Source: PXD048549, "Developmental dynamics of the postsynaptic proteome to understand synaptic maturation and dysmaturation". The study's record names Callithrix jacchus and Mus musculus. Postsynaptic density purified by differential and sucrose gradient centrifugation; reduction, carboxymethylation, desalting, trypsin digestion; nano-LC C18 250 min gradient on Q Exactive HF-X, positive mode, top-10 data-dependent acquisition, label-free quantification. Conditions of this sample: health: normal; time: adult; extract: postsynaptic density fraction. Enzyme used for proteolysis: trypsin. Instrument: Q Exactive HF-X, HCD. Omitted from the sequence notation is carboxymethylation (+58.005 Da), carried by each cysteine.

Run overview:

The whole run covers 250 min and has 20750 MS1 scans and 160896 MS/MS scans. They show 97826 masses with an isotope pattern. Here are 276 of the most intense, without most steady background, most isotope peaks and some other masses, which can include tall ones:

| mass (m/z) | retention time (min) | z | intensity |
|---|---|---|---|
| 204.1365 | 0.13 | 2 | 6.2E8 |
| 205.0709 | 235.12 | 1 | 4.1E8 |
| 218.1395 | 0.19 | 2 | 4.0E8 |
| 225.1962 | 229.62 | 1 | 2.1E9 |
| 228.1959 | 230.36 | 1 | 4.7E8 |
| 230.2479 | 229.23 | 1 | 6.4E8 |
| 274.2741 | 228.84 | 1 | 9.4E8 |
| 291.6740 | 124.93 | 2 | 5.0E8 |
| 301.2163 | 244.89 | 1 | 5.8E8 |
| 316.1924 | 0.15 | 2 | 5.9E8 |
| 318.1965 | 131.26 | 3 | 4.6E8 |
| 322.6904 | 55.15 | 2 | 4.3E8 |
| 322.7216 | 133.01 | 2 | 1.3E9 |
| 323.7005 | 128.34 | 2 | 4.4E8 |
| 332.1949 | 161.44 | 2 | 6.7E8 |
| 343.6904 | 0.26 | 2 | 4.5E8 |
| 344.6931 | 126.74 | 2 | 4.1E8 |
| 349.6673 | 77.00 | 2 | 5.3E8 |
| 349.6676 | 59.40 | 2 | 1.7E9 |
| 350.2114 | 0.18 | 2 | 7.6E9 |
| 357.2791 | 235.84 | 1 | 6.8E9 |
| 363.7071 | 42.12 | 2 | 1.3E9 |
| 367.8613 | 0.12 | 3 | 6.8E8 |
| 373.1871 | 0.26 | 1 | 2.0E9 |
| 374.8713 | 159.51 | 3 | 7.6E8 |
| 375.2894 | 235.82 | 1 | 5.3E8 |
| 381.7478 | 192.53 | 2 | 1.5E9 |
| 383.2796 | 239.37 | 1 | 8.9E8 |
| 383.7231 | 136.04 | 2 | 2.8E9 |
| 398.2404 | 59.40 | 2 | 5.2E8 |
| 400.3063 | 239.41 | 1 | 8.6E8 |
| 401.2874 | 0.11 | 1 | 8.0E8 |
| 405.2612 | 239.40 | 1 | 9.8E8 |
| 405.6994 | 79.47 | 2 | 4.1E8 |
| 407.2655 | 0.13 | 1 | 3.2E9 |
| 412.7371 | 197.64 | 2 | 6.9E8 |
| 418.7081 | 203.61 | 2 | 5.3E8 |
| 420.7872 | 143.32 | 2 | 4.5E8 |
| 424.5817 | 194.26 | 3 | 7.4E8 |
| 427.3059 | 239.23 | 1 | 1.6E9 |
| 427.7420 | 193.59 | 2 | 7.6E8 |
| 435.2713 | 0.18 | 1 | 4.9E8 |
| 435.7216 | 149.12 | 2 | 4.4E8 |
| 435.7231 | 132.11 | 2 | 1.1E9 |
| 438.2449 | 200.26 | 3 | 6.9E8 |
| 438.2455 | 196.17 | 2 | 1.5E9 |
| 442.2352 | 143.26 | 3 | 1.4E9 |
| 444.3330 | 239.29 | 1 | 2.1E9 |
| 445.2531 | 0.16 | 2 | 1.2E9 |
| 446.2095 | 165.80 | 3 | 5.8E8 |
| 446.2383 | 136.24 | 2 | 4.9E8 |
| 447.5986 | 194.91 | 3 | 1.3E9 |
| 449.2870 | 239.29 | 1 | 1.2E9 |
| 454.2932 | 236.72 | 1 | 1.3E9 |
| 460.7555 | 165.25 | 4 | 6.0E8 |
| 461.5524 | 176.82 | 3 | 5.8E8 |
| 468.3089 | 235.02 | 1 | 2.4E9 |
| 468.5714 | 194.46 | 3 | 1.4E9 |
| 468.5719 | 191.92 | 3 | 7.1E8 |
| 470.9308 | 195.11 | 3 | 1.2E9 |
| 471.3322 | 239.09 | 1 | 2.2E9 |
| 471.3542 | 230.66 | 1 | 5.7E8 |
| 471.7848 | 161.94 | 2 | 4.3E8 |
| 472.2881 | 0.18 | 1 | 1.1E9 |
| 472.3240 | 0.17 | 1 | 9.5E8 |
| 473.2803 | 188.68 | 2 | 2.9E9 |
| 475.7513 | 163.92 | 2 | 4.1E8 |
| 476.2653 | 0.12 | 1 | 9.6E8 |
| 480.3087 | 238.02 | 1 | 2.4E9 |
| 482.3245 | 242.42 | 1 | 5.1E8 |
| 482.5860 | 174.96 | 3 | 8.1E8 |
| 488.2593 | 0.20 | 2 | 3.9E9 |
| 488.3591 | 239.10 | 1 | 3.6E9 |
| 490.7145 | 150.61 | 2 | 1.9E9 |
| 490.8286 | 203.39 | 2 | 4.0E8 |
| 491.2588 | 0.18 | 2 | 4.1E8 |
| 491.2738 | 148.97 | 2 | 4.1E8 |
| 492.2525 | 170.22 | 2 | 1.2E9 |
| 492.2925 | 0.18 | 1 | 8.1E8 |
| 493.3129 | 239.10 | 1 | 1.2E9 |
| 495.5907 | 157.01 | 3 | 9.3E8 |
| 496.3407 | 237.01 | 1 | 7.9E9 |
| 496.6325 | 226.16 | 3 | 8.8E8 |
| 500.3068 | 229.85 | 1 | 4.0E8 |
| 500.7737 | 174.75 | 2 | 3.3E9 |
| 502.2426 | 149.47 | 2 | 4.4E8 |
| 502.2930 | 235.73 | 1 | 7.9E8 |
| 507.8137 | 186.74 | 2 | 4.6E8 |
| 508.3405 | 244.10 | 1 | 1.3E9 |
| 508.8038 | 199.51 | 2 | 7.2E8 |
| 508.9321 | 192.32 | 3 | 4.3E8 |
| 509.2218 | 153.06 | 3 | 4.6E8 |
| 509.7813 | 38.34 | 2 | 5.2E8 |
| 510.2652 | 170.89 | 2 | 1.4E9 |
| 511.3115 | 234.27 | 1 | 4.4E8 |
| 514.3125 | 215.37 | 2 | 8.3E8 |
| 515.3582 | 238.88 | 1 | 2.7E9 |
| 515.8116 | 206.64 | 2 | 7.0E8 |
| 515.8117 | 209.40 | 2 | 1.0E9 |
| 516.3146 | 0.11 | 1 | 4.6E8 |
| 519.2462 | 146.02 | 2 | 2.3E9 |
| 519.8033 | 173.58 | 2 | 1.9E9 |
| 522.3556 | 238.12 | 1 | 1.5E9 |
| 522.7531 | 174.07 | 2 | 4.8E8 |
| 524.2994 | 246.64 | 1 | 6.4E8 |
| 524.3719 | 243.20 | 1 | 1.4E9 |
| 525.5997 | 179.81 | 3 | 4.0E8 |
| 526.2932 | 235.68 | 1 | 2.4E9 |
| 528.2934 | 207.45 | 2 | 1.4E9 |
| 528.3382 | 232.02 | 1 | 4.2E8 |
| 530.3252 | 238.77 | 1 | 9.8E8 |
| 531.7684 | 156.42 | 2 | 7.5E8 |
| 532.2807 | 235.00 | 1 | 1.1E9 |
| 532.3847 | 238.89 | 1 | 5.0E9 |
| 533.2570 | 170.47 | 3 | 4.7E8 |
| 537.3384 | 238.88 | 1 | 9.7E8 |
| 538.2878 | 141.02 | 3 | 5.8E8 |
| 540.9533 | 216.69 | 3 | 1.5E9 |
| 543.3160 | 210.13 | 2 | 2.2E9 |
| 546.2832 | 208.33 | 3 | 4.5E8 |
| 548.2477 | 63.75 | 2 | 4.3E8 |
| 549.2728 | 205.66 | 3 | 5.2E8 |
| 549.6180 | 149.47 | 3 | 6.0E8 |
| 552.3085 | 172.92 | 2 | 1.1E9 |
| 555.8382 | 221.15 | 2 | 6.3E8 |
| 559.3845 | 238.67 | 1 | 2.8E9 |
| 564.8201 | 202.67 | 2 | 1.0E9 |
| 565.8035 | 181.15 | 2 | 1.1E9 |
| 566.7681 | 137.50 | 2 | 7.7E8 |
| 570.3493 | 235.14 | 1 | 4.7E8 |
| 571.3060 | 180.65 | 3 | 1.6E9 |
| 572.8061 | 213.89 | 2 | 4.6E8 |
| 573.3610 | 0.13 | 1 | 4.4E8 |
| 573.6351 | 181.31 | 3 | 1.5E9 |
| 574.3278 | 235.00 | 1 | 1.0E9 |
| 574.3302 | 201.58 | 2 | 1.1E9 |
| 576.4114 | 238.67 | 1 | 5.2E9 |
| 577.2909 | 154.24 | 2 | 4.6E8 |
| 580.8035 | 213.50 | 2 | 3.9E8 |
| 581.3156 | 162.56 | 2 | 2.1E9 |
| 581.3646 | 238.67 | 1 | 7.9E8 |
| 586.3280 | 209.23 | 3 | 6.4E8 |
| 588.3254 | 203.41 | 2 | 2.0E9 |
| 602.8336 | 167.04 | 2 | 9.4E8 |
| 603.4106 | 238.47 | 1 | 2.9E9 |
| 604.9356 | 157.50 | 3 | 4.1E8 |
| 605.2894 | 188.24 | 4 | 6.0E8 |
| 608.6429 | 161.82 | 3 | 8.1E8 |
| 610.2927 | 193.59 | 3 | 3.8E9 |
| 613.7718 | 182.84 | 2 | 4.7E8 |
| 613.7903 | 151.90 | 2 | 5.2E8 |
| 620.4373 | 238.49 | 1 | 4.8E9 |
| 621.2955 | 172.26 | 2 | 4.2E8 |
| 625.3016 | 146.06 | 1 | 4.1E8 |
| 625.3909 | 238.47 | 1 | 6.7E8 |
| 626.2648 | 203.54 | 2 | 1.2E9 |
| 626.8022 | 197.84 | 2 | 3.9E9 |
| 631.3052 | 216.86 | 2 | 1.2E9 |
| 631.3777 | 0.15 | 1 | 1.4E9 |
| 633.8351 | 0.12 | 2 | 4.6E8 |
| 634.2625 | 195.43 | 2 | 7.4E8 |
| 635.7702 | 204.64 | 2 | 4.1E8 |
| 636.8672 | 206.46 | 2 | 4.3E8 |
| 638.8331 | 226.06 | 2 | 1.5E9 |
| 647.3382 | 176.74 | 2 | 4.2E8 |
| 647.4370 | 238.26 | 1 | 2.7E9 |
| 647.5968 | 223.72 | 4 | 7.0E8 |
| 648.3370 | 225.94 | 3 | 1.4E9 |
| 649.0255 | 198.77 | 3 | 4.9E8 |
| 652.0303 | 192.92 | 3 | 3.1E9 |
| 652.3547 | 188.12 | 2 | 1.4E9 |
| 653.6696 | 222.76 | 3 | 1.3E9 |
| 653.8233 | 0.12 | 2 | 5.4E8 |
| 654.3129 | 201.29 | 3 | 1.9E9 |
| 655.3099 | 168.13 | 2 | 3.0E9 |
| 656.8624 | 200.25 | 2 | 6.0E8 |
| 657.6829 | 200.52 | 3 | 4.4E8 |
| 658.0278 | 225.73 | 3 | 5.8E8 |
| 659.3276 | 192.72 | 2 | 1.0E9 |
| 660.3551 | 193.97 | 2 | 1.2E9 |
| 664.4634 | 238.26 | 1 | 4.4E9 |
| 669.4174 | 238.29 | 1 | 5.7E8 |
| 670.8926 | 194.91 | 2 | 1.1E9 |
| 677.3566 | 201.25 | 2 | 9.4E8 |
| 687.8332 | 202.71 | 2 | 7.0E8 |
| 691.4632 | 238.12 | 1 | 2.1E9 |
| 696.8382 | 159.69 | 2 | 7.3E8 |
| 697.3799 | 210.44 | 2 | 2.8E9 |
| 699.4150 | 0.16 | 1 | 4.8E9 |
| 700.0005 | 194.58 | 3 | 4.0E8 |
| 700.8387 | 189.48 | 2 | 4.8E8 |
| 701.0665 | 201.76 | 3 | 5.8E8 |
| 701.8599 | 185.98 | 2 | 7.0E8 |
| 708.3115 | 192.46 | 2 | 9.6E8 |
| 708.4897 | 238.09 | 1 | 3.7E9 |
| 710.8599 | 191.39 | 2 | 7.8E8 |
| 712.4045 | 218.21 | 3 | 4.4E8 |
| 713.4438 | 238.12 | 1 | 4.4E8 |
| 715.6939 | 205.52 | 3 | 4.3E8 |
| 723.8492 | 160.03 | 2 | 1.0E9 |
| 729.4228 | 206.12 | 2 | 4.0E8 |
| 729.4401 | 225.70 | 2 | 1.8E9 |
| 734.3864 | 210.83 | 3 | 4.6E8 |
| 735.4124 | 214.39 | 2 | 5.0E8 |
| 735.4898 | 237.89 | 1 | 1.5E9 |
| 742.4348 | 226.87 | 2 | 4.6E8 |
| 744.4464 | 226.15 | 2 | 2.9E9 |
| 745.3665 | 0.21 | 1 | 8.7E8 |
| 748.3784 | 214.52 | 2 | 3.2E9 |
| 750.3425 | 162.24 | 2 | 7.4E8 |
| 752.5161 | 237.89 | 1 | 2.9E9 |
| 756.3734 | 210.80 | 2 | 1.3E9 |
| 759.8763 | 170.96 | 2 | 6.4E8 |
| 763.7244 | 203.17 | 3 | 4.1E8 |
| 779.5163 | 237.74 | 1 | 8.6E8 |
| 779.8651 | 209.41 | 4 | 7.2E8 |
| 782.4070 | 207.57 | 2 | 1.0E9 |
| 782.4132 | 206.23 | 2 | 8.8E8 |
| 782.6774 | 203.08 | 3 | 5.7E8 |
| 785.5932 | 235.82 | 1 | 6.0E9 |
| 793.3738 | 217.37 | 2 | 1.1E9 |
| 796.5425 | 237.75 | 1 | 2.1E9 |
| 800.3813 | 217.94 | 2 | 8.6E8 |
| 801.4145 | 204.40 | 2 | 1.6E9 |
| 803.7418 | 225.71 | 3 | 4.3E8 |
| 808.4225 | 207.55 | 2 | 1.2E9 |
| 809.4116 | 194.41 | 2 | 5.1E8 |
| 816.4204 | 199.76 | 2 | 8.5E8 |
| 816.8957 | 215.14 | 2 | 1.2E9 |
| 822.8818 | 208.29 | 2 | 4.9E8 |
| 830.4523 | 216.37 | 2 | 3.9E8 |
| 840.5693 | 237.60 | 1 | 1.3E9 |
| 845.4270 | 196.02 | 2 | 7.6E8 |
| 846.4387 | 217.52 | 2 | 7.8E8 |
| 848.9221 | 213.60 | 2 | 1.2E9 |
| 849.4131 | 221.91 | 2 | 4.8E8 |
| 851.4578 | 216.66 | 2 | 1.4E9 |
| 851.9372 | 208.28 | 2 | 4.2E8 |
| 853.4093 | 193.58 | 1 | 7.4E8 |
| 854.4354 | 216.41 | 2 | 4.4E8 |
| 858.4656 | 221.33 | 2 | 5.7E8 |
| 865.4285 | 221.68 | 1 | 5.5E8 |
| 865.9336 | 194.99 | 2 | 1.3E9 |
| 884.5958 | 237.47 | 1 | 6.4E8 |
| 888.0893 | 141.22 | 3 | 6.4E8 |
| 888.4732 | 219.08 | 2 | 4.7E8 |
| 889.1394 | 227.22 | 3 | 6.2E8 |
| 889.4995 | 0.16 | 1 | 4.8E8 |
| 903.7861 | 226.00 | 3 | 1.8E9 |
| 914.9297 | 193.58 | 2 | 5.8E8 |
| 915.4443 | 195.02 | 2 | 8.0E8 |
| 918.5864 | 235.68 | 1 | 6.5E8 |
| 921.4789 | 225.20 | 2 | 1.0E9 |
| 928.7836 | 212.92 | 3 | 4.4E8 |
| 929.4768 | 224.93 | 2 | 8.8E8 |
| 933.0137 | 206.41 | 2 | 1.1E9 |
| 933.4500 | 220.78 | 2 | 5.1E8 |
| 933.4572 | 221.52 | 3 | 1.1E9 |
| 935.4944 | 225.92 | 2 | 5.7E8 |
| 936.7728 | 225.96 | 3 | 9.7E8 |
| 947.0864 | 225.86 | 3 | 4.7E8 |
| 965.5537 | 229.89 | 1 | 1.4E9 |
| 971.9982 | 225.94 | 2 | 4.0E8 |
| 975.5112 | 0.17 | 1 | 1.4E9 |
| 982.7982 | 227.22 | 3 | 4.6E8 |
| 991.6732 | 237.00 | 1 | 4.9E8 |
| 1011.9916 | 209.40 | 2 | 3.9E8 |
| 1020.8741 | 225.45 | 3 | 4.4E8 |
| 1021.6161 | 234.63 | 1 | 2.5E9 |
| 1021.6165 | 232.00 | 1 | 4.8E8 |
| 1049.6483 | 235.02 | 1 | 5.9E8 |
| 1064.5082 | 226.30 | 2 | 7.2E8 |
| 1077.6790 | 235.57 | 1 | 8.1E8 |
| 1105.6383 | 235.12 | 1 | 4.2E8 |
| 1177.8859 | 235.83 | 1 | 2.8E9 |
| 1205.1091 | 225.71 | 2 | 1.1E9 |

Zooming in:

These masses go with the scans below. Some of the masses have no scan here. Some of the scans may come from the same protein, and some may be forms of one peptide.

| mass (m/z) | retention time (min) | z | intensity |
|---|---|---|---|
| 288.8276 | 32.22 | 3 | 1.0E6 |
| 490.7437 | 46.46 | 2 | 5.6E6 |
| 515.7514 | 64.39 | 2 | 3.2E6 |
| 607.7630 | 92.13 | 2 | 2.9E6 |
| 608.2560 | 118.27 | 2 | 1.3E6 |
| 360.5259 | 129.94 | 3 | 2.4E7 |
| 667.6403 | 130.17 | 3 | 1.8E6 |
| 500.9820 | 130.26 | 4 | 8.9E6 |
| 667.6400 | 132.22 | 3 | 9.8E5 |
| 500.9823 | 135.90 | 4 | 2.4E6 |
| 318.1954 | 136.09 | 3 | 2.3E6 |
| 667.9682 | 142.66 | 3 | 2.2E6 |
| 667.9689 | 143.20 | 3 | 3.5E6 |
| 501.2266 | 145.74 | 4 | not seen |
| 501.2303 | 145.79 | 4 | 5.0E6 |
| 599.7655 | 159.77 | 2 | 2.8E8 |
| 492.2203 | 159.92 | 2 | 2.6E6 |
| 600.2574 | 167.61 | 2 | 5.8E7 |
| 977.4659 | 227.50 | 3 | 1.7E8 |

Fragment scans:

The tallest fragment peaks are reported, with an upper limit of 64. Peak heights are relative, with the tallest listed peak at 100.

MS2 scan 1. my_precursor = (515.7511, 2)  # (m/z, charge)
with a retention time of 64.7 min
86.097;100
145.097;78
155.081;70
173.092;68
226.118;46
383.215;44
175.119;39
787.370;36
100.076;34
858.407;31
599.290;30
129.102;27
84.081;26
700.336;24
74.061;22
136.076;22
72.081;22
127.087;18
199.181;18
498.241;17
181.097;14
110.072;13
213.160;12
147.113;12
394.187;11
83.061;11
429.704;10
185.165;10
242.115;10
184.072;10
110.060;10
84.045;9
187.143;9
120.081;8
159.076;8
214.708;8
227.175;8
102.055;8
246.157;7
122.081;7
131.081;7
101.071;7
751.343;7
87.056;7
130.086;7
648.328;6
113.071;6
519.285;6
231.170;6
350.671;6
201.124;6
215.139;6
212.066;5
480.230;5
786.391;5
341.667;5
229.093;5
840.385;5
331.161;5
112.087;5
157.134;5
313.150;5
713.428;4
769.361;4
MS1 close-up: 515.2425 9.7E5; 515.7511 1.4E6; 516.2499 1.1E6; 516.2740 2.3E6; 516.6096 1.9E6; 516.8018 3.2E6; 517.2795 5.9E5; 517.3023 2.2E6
Peak assignments:
immonium T: 74.061
immonium H: 110.072
immonium R-NH3: 112.087
internal AS-CO: 131.081
a2: 145.097
b2-H2O: 155.081
internal AS: 159.076
b2: 173.092
y1: 175.119
b3-H2O: 226.118
y2: 246.157
b4-H2O: 313.150
b4: 331.161
y6-H2O^2: 341.667
y6^2: 350.671
y3: 383.215
y7^2: 394.187
y8^2: 429.704
y9^2: 480.230
y4: 498.241
y5: 599.290
y6: 700.336
y7-H2O: 769.361
y7: 787.370
y8: 858.407
Rank 1: ATASTTDHAR
Assignment confidence: secure
Protein: Myelin basic protein (MBP, F7I916)

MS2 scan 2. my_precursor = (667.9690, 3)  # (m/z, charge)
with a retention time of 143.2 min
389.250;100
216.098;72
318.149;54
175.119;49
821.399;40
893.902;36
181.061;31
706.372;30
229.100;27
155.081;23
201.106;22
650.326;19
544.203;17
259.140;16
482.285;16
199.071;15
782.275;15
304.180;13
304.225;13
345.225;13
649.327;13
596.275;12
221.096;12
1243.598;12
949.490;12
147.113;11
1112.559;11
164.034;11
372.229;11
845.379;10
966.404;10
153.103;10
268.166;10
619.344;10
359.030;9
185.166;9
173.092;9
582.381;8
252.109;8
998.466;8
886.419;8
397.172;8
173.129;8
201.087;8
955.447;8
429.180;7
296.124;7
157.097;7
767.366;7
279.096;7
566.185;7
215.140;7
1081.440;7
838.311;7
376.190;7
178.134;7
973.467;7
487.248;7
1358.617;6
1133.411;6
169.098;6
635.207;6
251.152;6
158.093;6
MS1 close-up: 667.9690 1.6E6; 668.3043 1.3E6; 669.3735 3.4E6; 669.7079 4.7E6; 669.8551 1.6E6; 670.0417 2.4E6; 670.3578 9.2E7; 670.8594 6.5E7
Peak assignments:
y1-NH3: 158.093
y1: 175.119
b2-NH3: 199.071
b2: 216.098
internal PGL: 268.166
b3-NH3: 296.124
y3: 345.225
internal PGLC: 429.180
y4: 482.285
y15^3: 596.275
y5: 619.344
y6: 706.372
y7: 821.399
y14^2: 845.379
y15^2: 893.902
y8: 949.490
y9: 1112.559
y10: 1243.598
y11: 1358.617
Rank 1: SQPGLCN[Deamidated]MYKDSHHAVR
Assignment confidence: secure
Protein: Myelin basic protein (MBP, F7I916)

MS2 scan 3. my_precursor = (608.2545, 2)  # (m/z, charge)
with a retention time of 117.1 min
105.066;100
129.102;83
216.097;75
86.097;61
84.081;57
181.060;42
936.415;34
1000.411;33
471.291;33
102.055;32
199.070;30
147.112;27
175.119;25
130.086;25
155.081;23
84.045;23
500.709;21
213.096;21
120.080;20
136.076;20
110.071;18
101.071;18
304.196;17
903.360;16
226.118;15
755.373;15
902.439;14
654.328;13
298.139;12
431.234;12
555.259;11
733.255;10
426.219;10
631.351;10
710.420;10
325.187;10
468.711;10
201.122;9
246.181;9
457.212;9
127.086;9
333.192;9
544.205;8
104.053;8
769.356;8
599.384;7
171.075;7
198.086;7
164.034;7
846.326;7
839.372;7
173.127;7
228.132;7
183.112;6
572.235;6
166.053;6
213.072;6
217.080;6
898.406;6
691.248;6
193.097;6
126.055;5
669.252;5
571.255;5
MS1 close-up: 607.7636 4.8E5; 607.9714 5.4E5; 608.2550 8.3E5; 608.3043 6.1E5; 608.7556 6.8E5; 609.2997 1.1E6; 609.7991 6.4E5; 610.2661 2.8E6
Relative to scan 2, the neutral mass is about 786.39 Da lighter. Shared peaks include scan 2's b2. Shifted by that mass, divided by the ion's charge: scan 2's y10 to 457.212 (y3 here), y11 to 572.235 (y4 here), y15^2 to 500.709 (y8^2 here).
Peak assignments:
immonium Q-NH3: 84.045
immonium K-NH3: 84.081
immonium L/I: 86.097
immonium Q: 101.071
immonium M: 104.053
y1-H2O: 129.102
y1-NH3: 130.086
immonium Y: 136.076
y1: 147.112
b2-H2O: 198.086
b2-NH3: 199.070
b2: 216.097
y3: 457.212
y8-CH4SO^2: 468.711
y8^2: 500.709
internal PGLCN[Deamidated]: 544.205
y4: 572.235
y5-CH4SO: 669.252
y5: 733.255
y6: 846.326
y7: 903.360
y8-CH4SO: 936.415
y8: 1000.411
Rank 1: SQPGLCN[Deamidated]M[Oxidation]YK
Assignment confidence: secure
Protein: Myelin basic protein (MBP, F7I916)

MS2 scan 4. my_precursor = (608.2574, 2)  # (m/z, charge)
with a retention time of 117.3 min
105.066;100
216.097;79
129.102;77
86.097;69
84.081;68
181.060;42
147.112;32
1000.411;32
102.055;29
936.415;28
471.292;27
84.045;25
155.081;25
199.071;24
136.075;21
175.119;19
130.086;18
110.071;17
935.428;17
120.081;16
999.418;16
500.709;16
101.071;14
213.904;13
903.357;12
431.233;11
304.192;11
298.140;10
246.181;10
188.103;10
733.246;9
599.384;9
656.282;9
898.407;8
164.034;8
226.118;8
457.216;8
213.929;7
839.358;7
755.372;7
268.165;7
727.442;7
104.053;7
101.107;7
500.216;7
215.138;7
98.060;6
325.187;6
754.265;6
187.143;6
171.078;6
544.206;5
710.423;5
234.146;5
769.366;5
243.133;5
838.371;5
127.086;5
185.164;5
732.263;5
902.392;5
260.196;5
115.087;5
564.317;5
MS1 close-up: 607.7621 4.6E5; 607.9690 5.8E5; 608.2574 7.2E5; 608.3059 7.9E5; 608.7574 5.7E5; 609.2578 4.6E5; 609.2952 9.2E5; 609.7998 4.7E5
Same precursor as scan 3 and at about the same time. Shared peaks include that scan's b2, y1, y3, y5, y7, y8 and y8^2.
Peak assignments:
immonium Q-NH3: 84.045
immonium K-NH3: 84.081
immonium L/I: 86.097
immonium Q: 101.071
immonium K: 101.107
immonium M: 104.053
y1-H2O: 129.102
y1-NH3: 130.086
immonium Y: 136.075
y1: 147.112
a2: 188.103
b2-NH3: 199.071
b2: 216.097
internal PGL: 268.165
y3: 457.216
y8^2: 500.709
internal PGLCN[Deamidated]: 544.206
y5: 733.246
y7-CH4SO: 839.358
y7: 903.357
y8-CH4SO: 936.415
y8: 1000.411
Rank 1: SQPGLCN[Deamidated]M[Oxidation]YK
Assignment confidence: probable
Protein: Myelin basic protein (MBP, F7I916)

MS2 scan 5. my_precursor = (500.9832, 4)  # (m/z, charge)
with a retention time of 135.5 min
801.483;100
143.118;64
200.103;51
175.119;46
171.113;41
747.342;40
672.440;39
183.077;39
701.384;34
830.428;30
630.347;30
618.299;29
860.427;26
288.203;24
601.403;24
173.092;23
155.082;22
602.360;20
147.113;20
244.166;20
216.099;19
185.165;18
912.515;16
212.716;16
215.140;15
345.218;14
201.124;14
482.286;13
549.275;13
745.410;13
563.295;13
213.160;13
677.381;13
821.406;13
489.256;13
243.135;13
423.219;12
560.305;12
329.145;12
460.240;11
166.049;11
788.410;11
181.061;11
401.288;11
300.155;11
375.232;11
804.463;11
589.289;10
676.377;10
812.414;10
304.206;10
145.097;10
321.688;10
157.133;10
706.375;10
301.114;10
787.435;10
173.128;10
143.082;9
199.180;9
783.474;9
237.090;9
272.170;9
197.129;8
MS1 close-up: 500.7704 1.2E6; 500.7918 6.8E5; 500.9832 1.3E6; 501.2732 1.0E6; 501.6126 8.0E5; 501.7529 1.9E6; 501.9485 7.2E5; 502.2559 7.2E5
Compared with scan 2, this peptide measures about 0.98 Da lighter. Recurring here: that scan's b2, y1, y4, y6 and y7.
Peak assignments:
y1: 175.119
b2: 216.099
y4: 482.286
y6: 706.375
y7: 821.406
Rank 1: SQPGLCNMYKDSHHAVR
Assignment confidence: probable
Protein: Myelin basic protein (MBP, F7I916)
Probable co-eluting peptide: GLEAGLDTPK, charge 2, m/z 500.77; its peaks: y1 147.113, b2 171.113, y2 244.166, b3 300.155, y4 460.240, y6 630.347, y7 701.384, y8 830.428

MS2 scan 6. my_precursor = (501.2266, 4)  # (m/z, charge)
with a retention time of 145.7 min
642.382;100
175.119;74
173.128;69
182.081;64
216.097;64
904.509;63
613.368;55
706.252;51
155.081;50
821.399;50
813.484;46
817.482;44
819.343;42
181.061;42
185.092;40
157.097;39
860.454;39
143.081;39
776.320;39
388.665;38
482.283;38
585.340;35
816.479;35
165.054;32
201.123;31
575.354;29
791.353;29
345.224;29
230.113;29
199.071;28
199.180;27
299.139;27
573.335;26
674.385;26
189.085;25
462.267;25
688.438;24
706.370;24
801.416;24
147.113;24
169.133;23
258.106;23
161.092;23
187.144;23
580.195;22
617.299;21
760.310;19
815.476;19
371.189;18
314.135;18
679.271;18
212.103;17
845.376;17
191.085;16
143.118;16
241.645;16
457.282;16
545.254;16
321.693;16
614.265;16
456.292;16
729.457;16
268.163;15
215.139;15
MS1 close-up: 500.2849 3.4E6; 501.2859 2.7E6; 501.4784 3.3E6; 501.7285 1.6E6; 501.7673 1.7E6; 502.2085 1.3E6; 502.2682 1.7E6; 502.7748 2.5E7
The same neutral mass as scan 2, in a different charge state, but 3 min later. The peaks in common include scan 2's b2, y1, y3, y4, y6, y7 and y14^2.
Peak assignments:
y1: 175.119
b2-NH3: 199.071
b2: 216.097
y4^2: 241.645
y3: 345.224
y4: 482.283
y6: 706.370
y7: 821.399
y14^2: 845.376
Rank 1: SQPGLCN[Deamidated]MYKDSHHAVR
Assignment confidence: probable
Protein: Myelin basic protein (MBP, F7I916)

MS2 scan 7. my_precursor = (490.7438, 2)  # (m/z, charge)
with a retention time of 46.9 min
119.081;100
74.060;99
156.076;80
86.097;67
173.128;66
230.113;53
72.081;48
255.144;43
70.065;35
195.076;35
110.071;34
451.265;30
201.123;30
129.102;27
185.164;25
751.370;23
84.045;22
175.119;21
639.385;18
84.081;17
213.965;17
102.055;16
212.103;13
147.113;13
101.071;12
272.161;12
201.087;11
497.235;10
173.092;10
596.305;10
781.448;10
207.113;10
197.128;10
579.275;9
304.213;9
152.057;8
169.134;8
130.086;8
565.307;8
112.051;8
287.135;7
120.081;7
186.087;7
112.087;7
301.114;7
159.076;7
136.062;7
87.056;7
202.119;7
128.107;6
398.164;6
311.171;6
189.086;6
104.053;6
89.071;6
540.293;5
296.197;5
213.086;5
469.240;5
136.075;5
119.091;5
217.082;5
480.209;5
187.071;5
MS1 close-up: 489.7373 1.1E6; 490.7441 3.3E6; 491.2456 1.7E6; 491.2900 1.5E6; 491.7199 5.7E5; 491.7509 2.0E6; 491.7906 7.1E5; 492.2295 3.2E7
Peak assignments:
immonium P: 70.065
immonium V: 72.081
a1: 74.060
immonium E-H2O: 84.045
immonium N: 87.056
immonium Q: 101.071
immonium E: 102.055
immonium H: 110.071
y1: 156.076
internal GE-CO: 159.076
internal PV-CO: 169.134
internal QG: 186.087
internal GE: 187.071
internal PV: 197.128
a2: 202.119
b2-H2O: 212.103
b2-NH3: 213.086
b2: 230.113
y2: 255.144
b3: 287.135
internal PVV: 296.197
internal GEN: 301.114
internal NPV: 311.171
b4-H2O: 398.164
y4: 451.265
y5: 565.307
y7: 751.370
Rank 1: TQGENPVVH
Assignment confidence: secure
Protein: Myelin basic protein (MBP, F7I916)

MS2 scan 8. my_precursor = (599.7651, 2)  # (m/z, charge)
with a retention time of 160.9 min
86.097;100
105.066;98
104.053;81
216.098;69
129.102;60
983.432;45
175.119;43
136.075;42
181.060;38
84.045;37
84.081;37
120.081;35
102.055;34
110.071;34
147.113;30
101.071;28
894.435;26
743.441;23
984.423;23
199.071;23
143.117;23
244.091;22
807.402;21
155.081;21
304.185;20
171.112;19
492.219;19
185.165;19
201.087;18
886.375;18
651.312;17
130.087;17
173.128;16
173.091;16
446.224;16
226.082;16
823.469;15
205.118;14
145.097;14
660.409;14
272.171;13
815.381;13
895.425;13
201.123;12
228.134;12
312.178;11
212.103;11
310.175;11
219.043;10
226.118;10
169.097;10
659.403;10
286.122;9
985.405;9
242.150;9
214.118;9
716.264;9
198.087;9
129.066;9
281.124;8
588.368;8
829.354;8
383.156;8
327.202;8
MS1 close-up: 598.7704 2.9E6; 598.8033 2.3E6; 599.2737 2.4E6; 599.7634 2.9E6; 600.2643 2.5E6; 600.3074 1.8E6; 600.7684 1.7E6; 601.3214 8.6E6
Relative to scan 3, this peptide measures about 16.98 Da lighter. The peaks in common include that scan's b2 and y1. Shifted by that mass, divided by the ion's charge: scan 3's y5 to 716.264, y6 to 829.354, y7 to 886.375, y8 to 983.432, y8^2 to 492.219.
Peak assignments:
immonium Q-NH3: 84.045
immonium K-NH3: 84.081
immonium L/I: 86.097
immonium Q: 101.071
immonium M: 104.053
y1-H2O: 129.102
y1-NH3: 130.087
immonium Y: 136.075
y1: 147.113
b2-H2O: 198.087
b2-NH3: 199.071
b2: 216.098
y2: 310.175
y8^2: 492.219
y5: 716.264
y6: 829.354
y7: 886.375
y8: 983.432
Rank 1: SQPGLCNMYK
Assignment confidence: secure
Protein: Myelin basic protein (MBP, F7I916)

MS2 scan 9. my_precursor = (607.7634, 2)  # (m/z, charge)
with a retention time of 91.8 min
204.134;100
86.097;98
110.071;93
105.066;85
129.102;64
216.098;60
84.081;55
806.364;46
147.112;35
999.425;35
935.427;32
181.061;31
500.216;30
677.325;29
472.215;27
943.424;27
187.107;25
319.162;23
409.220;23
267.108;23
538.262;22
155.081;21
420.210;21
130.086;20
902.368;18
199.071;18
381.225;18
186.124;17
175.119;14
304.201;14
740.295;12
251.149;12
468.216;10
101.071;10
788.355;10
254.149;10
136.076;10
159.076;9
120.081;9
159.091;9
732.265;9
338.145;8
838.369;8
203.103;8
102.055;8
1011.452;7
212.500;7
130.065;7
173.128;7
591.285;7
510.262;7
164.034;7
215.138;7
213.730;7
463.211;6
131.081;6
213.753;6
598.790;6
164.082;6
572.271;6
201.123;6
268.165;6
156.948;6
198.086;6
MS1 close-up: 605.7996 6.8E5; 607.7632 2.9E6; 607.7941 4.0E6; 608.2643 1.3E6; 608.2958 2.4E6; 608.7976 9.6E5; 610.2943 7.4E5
Compared with scan 3, the neutral mass is about 0.98 Da lighter. Shared peaks include scan 3's b2 and y1. Moved by the same mass, divided by the ion's charge: that scan's y5 to 732.265, y7 to 902.368, y8 to 999.425, y8^2 to 500.216.
Peak assignments:
immonium K-NH3: 84.081
immonium L/I: 86.097
immonium Q: 101.071
y1-H2O: 129.102
y1-NH3: 130.086
immonium Y: 136.076
y1: 147.112
b2-H2O: 198.086
b2-NH3: 199.071
b2: 216.098
internal PGL: 268.165
y8-CH4SO^2: 468.216
y8^2: 500.216
y5: 732.265
b7-H2O: 740.295
y7-CH4SO: 838.369
y7: 902.368
y8-CH4SO: 935.427
y8: 999.425
Rank 1: SQPGLCNM[Oxidation]YK
Assignment confidence: probable
Protein: Myelin basic protein (MBP, F7I916)

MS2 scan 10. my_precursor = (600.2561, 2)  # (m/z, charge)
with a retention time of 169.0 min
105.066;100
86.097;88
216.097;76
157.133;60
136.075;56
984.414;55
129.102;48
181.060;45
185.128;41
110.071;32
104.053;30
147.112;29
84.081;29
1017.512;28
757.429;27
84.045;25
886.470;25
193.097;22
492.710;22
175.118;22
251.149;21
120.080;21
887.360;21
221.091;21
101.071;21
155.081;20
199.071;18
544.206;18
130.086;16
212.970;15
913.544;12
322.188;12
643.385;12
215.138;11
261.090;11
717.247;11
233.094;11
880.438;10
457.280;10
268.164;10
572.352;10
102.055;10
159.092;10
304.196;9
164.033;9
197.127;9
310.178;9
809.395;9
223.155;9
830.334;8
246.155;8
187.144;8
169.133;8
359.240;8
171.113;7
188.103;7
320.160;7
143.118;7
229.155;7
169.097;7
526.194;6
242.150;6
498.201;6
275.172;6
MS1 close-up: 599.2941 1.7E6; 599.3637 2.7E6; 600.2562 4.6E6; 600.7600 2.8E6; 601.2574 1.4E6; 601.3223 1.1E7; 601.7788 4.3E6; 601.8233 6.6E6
Compared with scan 8, the neutral mass is about 0.98 Da heavier. Shared peaks include scan 8's b2, y1 and y2. Shifted by that mass, divided by the ion's charge: scan 8's y6 to 830.334, y7 to 887.360, y8 to 984.414, y8^2 to 492.710.
Peak assignments:
immonium Q-NH3: 84.045
immonium K-NH3: 84.081
immonium L/I: 86.097
immonium Q: 101.071
immonium M: 104.053
y1-H2O: 129.102
y1-NH3: 130.086
immonium Y: 136.075
y1: 147.112
a2: 188.103
b2-NH3: 199.071
b2: 216.097
internal PGL: 268.164
y2: 310.178
y8^2: 492.710
internal PGLCN[Deamidated]: 544.206
y6: 830.334
y7: 887.360
y8: 984.414
Rank 1: SQPGLCN[Deamidated]MYK
Assignment confidence: probable
Protein: Myelin basic protein (MBP, F7I916)

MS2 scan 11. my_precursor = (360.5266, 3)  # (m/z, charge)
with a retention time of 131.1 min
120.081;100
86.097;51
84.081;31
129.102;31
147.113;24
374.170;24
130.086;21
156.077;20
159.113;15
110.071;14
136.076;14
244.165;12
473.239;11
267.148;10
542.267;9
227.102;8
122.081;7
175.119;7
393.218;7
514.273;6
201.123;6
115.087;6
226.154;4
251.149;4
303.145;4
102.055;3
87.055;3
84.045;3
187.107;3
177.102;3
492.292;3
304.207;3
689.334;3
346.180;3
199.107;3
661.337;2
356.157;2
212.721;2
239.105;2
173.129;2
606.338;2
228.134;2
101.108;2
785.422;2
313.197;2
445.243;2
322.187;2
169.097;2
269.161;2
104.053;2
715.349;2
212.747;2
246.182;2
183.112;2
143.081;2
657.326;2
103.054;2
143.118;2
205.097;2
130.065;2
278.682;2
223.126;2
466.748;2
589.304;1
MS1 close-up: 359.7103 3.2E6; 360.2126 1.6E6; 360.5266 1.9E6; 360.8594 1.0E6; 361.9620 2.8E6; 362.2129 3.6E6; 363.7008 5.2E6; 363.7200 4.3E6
Peak assignments:
immonium K-NH3: 84.081
immonium K: 101.108
immonium F: 120.081
y1-H2O: 129.102
y1-NH3: 130.086
y1: 147.113
y2-H2O: 226.154
y2: 244.165
a2: 267.148
y5^2: 278.682
internal RGV: 313.197
y8^2: 393.218
y9^2: 466.748
y8: 785.422
Rank 1: FFGGDRGVPK
Assignment confidence: secure
Protein: Myelin basic protein (MBP, F7I916)

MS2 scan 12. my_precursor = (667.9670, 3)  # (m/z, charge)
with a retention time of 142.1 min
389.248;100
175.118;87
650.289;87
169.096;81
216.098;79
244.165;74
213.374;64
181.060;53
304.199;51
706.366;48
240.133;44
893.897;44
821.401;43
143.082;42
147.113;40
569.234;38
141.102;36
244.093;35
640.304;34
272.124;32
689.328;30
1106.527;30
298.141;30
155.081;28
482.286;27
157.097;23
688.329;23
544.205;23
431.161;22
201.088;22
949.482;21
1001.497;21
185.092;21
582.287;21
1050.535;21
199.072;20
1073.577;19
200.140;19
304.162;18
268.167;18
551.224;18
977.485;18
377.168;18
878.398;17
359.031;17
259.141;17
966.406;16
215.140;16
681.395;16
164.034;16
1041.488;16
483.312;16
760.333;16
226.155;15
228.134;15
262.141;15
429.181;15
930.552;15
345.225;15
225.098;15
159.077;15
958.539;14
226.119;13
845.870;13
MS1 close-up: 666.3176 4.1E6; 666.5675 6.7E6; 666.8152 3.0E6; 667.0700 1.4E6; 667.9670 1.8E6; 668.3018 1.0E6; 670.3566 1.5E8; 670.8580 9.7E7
Same neutral mass as scan 6, in a different charge state, but 4 min earlier. The peaks in common include scan 6's b2, y1, y3, y4, y6 and y7.
Peak assignments:
y1: 175.118
b2-NH3: 199.072
b2: 216.098
internal PGL: 268.167
y3: 345.225
internal PGLC: 429.181
y4: 482.286
internal PGLCN[Deamidated]: 544.205
y6: 706.366
y12^2: 760.333
y7: 821.401
y15^2: 893.897
y8: 949.482
Rank 1: SQPGLCN[Deamidated]MYKDSHHAVR
Assignment confidence: probable
Protein: Myelin basic protein (MBP, F7I916)

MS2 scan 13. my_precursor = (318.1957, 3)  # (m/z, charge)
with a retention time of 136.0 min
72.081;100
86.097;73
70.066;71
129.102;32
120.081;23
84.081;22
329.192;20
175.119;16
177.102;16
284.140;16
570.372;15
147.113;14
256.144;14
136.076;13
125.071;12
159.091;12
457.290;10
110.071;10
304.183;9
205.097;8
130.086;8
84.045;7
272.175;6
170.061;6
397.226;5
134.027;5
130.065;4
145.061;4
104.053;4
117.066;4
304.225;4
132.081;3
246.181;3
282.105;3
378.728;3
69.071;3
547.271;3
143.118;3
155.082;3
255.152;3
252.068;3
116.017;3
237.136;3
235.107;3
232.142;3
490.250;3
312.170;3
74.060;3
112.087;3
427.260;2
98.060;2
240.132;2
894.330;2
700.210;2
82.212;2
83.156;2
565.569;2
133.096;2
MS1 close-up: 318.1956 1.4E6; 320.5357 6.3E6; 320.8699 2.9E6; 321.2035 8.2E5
Peak assignments:
immonium P: 70.066
immonium V: 72.081
immonium K-NH3: 84.081
immonium L/I: 86.097
immonium R-NH3: 112.087
internal PG: 155.082
immonium W: 159.091
y1: 175.119
y2: 232.142
internal PW-CO: 256.144
internal PW: 284.140
b5-NH3^2: 304.183
y3-NH3: 312.170
y3: 329.192
y6^2: 378.728
internal PWL: 397.226
y7^2: 427.260
y4: 457.290
y5: 570.372
Rank 1: VPWLKPGR
Assignment confidence: secure
Protein: Myelin basic protein (MBP, F7I916)

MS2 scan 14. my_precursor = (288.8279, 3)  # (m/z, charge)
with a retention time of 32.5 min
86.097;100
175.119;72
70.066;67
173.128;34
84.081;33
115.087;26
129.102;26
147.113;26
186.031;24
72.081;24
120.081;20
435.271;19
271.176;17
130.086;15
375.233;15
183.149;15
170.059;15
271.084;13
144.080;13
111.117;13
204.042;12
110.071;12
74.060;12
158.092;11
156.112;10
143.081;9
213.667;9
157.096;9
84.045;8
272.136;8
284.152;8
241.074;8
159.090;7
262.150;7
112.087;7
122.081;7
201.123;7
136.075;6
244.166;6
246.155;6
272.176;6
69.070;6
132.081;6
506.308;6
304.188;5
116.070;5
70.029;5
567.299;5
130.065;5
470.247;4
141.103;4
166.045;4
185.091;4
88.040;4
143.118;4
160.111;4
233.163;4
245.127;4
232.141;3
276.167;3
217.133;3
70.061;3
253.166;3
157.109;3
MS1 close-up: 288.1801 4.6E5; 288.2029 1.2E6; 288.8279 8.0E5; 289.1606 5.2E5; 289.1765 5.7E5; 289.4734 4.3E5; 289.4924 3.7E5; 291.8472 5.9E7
Peak assignments:
immonium P: 70.066
immonium L/I: 86.097
immonium H: 110.071
immonium R-NH3: 112.087
a2: 157.096
y1-H2O: 157.109
y1-NH3: 158.092
y1: 175.119
b2: 185.091
y2: 246.155
y5^2: 284.152
y4: 470.247
y5: 567.299
Rank 1: SPLPSHAR
Assignment confidence: secure
Protein: Myelin basic protein (MBP, F7I916)

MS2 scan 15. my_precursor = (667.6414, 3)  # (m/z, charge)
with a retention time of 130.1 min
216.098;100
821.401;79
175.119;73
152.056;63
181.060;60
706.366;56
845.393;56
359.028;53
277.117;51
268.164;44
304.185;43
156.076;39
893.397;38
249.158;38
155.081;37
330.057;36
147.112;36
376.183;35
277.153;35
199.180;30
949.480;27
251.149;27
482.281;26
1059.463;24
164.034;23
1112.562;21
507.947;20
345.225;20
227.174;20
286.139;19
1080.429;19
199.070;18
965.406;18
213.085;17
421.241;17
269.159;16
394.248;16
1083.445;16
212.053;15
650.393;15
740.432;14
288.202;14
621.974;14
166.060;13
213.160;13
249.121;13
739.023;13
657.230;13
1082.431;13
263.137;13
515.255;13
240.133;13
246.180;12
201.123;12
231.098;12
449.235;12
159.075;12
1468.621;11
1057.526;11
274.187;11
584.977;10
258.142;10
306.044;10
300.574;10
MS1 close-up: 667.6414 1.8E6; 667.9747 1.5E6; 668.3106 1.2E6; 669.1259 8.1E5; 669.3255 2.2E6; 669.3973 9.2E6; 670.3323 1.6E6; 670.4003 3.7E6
The same neutral mass as scan 5, in a different charge state, but 5 min earlier. Shared peaks include that scan's b2, y1, y4, y6 and y7.
Peak assignments:
y1: 175.119
b2-NH3: 199.070
b2: 216.098
internal PGL: 268.164
y2: 274.187
y3: 345.225
y4: 482.281
y6: 706.366
y7: 821.401
y15^2: 893.397
y8: 949.480
y9: 1112.562
Rank 1: SQPGLCNMYKDSHHAVR
Assignment confidence: secure
Protein: Myelin basic protein (MBP, F7I916)

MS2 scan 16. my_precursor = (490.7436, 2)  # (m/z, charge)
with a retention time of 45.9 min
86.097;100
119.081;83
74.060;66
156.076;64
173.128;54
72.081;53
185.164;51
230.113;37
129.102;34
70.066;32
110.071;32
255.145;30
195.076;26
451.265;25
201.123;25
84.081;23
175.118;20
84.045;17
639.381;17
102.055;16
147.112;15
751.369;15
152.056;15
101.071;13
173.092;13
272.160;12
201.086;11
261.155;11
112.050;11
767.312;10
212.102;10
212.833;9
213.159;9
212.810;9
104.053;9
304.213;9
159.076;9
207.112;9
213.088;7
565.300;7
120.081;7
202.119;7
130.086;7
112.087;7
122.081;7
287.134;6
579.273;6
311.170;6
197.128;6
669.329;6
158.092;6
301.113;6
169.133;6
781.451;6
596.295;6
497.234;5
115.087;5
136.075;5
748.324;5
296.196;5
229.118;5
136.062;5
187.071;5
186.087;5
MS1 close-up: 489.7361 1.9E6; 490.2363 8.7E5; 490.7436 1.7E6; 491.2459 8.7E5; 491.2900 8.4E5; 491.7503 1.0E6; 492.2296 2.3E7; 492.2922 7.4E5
The same precursor as scan 7. Shared peaks include that scan's b2, b3, y1, y2, y4 and y7.
Peak assignments:
immonium P: 70.066
immonium V: 72.081
a1: 74.060
immonium E-H2O: 84.045
immonium Q: 101.071
immonium E: 102.055
immonium H: 110.071
y1: 156.076
a2: 202.119
b2-H2O: 212.102
b2-NH3: 213.088
b2: 230.113
y2: 255.145
b3: 287.134
internal PVV: 296.196
internal GEN: 301.113
internal NPV: 311.170
y4: 451.265
y7: 751.369
Rank 1: TQGENPVVH
Assignment confidence: secure
Protein: Myelin basic protein (MBP, F7I916)

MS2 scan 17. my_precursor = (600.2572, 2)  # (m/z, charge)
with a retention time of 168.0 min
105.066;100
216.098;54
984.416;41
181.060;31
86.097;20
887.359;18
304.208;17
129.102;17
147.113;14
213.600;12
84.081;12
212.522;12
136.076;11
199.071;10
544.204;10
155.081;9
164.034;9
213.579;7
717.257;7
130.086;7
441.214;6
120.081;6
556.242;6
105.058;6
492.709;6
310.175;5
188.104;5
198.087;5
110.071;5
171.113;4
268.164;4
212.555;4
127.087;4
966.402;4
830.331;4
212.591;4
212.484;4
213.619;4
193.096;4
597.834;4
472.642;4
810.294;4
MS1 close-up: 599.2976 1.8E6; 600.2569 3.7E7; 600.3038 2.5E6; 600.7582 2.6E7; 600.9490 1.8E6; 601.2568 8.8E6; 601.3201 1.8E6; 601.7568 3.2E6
The same precursor as scan 10. The peaks in common include that scan's b2, y1, y2, y6, y7, y8 and y8^2.
Peak assignments:
immonium K-NH3: 84.081
immonium L/I: 86.097
internal PG-CO: 127.087
y1-H2O: 129.102
y1-NH3: 130.086
immonium Y: 136.076
y1: 147.113
internal PG: 155.081
internal GL: 171.113
a2: 188.104
b2-H2O: 198.087
b2-NH3: 199.071
b2: 216.098
internal PGL: 268.164
y2: 310.175
y3: 441.214
y8^2: 492.709
internal PGLCN[Deamidated]: 544.204
y4: 556.242
y5: 717.257
y6: 830.331
y7: 887.359
y8: 984.416
Rank 1: SQPGLCN[Deamidated]MYK
Assignment confidence: secure
Protein: Myelin basic protein (MBP, F7I916)

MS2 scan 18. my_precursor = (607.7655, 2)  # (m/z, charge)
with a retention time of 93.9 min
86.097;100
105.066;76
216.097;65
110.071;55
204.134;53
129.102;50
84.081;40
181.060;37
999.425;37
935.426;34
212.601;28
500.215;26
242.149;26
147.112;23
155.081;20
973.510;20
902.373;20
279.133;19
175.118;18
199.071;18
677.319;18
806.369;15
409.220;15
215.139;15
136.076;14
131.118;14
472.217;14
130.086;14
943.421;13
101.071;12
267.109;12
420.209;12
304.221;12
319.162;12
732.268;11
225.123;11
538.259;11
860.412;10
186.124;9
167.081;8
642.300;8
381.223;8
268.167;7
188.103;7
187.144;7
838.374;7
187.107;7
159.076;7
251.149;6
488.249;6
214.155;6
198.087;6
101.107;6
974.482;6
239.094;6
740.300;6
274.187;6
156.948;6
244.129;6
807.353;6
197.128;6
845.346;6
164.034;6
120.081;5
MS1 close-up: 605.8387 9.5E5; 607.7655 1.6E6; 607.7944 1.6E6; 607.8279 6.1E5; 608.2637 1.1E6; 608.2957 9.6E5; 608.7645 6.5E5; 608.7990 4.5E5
Same precursor as scan 9, but 2 min later. Shared peaks include scan 9's b2, y1, y5, y7, y8 and y8^2.
Peak assignments:
immonium K-NH3: 84.081
immonium L/I: 86.097
immonium Q: 101.071
immonium K: 101.107
y1-H2O: 129.102
y1-NH3: 130.086
immonium Y: 136.076
y1: 147.112
a2: 188.103
b2-H2O: 198.087
b2-NH3: 199.071
b2: 216.097
internal PGL: 268.167
y8^2: 500.215
y5: 732.268
b7-H2O: 740.300
y7-CH4SO: 838.374
y6: 845.346
y7: 902.373
y8-CH4SO: 935.426
y8: 999.425
Rank 1: SQPGLCNM[Oxidation]YK
Assignment confidence: secure
Protein: Myelin basic protein (MBP, F7I916)

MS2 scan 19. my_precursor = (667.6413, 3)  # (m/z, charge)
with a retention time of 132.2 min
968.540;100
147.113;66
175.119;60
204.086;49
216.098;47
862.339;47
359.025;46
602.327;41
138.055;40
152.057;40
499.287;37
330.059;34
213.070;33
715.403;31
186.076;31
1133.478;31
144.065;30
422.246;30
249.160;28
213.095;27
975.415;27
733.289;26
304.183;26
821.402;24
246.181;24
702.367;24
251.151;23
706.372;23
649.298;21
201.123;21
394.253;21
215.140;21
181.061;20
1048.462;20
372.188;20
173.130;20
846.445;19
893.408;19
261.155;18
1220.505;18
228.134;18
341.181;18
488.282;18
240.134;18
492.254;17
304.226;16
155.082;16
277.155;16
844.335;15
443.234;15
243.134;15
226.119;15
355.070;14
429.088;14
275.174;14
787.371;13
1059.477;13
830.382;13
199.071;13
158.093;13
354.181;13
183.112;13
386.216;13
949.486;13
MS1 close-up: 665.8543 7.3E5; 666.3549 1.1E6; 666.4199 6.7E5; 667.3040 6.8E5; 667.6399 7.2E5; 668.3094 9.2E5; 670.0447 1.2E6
The same precursor as scan 15, but 2 min later. Recurring here: scan 15's b2, y1, y6, y7, y8 and y15^2.
Peak assignments:
y1-NH3: 158.093
y1: 175.119
b2-NH3: 199.071
b2: 216.098
y6: 706.372
y7: 821.402
y15^2: 893.408
y8: 949.486
Rank 1: SQPGLCNMYKDSHHAVR
Assignment confidence: probable
Protein: Myelin basic protein (MBP, F7I916)

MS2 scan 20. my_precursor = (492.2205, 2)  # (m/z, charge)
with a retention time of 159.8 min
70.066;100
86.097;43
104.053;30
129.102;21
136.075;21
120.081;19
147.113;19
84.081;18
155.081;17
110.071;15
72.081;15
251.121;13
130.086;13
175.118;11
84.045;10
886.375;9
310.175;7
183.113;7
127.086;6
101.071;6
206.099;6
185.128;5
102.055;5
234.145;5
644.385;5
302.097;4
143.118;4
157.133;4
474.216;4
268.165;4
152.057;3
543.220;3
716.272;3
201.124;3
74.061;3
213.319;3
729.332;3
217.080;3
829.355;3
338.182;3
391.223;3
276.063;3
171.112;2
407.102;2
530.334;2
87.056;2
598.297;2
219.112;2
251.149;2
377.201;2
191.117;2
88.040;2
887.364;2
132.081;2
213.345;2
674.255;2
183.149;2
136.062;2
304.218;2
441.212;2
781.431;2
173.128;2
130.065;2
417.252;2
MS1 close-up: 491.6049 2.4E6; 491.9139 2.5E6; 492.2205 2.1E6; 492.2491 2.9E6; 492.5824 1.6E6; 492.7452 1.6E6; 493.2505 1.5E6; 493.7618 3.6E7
Compared with scan 8, the neutral mass is about 215.09 Da lighter. Recurring here: that scan's y1, y2, y5, y6 and y7.
Peak assignments:
immonium P: 70.066
immonium K-NH3: 84.081
immonium L/I: 86.097
immonium N: 87.056
immonium M: 104.053
a2: 127.086
y1-H2O: 129.102
y1-NH3: 130.086
immonium Y: 136.075
internal GL-CO: 143.118
y1: 147.113
b2: 155.081
internal GL: 171.112
b3: 268.165
internal CN: 276.063
y2: 310.175
internal CNM: 407.102
y3: 441.212
b5: 543.220
b6: 674.255
y5: 716.272
y6: 829.355
y7: 886.375
Rank 1: PGLCNMYK
Assignment confidence: secure
Protein: Myelin basic protein (MBP, F7I916)

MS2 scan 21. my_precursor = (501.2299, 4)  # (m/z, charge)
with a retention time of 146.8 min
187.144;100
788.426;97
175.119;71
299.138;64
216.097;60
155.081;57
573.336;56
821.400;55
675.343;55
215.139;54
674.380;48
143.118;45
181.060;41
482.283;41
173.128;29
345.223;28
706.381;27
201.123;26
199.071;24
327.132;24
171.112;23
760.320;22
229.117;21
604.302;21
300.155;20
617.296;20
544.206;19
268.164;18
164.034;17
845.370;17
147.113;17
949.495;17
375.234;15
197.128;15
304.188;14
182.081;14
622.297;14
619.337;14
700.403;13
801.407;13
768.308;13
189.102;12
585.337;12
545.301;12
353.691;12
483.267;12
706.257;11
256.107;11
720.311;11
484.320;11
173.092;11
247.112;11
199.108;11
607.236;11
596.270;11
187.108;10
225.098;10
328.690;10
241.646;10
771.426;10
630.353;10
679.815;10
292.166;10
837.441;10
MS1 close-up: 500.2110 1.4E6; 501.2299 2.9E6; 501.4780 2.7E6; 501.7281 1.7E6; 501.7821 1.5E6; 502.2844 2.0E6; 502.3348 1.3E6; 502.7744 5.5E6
Same neutral mass as scan 2, at another charge, but 4 min later. Recurring here: scan 2's y3, y4, y5, y6, y7, y8, y14^2 and y15^3.
Peak assignments:
y1: 175.119
b2-NH3: 199.071
b2: 216.097
y4^2: 241.646
internal PGL: 268.164
y3: 345.223
y6^2: 353.691
y4: 482.283
internal PGLCN[Deamidated]: 544.206
y15^3: 596.270
y5: 619.337
y10^2: 622.297
y11^2: 679.815
y6: 706.381
y12^2: 760.320
y7: 821.400
y14^2: 845.370
y8: 949.495
Rank 1: SQPGLCN[Deamidated]MYKDSHHAVR
Assignment confidence: secure
Protein: Myelin basic protein (MBP, F7I916)

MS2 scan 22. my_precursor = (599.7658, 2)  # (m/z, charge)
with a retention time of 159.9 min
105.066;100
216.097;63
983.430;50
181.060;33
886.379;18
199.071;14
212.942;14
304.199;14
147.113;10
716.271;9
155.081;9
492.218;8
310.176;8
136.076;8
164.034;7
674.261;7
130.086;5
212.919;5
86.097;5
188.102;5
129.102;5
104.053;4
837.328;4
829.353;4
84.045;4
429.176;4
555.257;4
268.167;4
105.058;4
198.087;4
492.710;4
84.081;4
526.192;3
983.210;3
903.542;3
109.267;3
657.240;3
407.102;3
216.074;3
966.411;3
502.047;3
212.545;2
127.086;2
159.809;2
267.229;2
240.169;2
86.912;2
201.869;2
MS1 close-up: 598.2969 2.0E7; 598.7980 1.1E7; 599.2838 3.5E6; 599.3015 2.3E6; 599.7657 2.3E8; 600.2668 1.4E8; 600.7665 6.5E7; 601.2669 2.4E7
Same precursor as scan 8. The peaks in common include that scan's b2, y1, y2, y5, y6, y7, y8 and y8^2.
Peak assignments:
immonium Q-NH3: 84.045
immonium K-NH3: 84.081
immonium L/I: 86.097
immonium M: 104.053
internal PG-CO: 127.086
y1-H2O: 129.102
y1-NH3: 130.086
immonium Y: 136.076
y1: 147.113
internal PG: 155.081
a2: 188.102
b2-H2O: 198.087
b2-NH3: 199.071
b2: 216.097
internal PGL: 268.167
y2: 310.176
internal CNM: 407.102
internal PGLC: 429.176
y8^2: 492.218
y4: 555.257
internal PGLCNM: 674.261
y5: 716.271
y6: 829.353
y7: 886.379
y8-NH3: 966.411
y8: 983.430
Rank 1: SQPGLCNMYK
Assignment confidence: secure
Protein: Myelin basic protein (MBP, F7I916)

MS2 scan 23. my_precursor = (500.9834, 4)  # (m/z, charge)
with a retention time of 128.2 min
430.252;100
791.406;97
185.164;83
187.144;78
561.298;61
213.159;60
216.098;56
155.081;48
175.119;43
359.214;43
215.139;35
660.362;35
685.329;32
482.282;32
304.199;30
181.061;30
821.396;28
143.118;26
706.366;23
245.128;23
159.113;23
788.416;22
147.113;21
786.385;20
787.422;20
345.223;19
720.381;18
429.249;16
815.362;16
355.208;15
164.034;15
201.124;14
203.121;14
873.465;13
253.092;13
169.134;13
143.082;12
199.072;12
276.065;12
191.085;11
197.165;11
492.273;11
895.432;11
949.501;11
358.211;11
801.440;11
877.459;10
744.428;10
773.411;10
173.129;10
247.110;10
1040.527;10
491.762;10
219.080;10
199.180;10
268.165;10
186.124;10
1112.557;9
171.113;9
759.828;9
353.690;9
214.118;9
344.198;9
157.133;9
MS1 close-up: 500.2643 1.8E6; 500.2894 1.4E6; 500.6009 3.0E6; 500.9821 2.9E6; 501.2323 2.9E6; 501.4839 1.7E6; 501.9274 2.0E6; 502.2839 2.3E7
Same precursor as scan 5, but 7 min earlier. The peaks in common include scan 5's b2, y1, y4, y6 and y7.
Peak assignments:
y1: 175.119
b2-NH3: 199.072
b2: 216.098
y3: 345.223
y6^2: 353.690
y4: 482.282
y6: 706.366
y12^2: 759.828
y7: 821.396
y8: 949.501
y9: 1112.557
Rank 1: SQPGLCNMYKDSHHAVR
Assignment confidence: secure
Protein: Myelin basic protein (MBP, F7I916)

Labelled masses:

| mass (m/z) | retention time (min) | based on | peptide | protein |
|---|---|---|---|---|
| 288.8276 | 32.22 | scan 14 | SPLPSHAR | MBP |
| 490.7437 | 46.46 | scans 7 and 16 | TQGENPVVH | MBP |
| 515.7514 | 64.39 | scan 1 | ATASTTDHAR | MBP |
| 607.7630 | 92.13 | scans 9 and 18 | SQPGLCNM[Oxidation]YK | MBP |
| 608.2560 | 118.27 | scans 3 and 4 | SQPGLCN[Deamidated]M[Oxidation]YK | MBP |
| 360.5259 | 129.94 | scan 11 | FFGGDRGVPK | MBP |
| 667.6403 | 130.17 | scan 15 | SQPGLCNMYKDSHHAVR | MBP |
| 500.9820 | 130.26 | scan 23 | SQPGLCNMYKDSHHAVR | MBP |
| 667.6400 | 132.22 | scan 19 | SQPGLCNMYKDSHHAVR | MBP |
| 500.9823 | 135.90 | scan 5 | SQPGLCNMYKDSHHAVR | MBP |
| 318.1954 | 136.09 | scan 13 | VPWLKPGR | MBP |
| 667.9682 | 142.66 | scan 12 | SQPGLCN[Deamidated]MYKDSHHAVR | MBP |
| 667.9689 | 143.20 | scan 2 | SQPGLCN[Deamidated]MYKDSHHAVR | MBP |
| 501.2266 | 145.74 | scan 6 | SQPGLCN[Deamidated]MYKDSHHAVR | MBP |
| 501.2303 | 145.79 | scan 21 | SQPGLCN[Deamidated]MYKDSHHAVR | MBP |
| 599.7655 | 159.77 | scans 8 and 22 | SQPGLCNMYK | MBP |
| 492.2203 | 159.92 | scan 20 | PGLCNMYK | MBP |
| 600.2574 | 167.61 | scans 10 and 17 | SQPGLCN[Deamidated]MYK | MBP |
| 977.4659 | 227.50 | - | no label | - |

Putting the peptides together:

- Scans 1, 2, 3, 4, 5, 6, 7, 8, 9, 10, 11, 12, 13, 14, 15, 16, 17, 18, 19, 20, 21, 22 and 23: 8 peptides of Myelin basic protein (MBP, F7I916). These scans cover residues 150-159, 178-187, 193-225 and 240-248 of its 330 residues.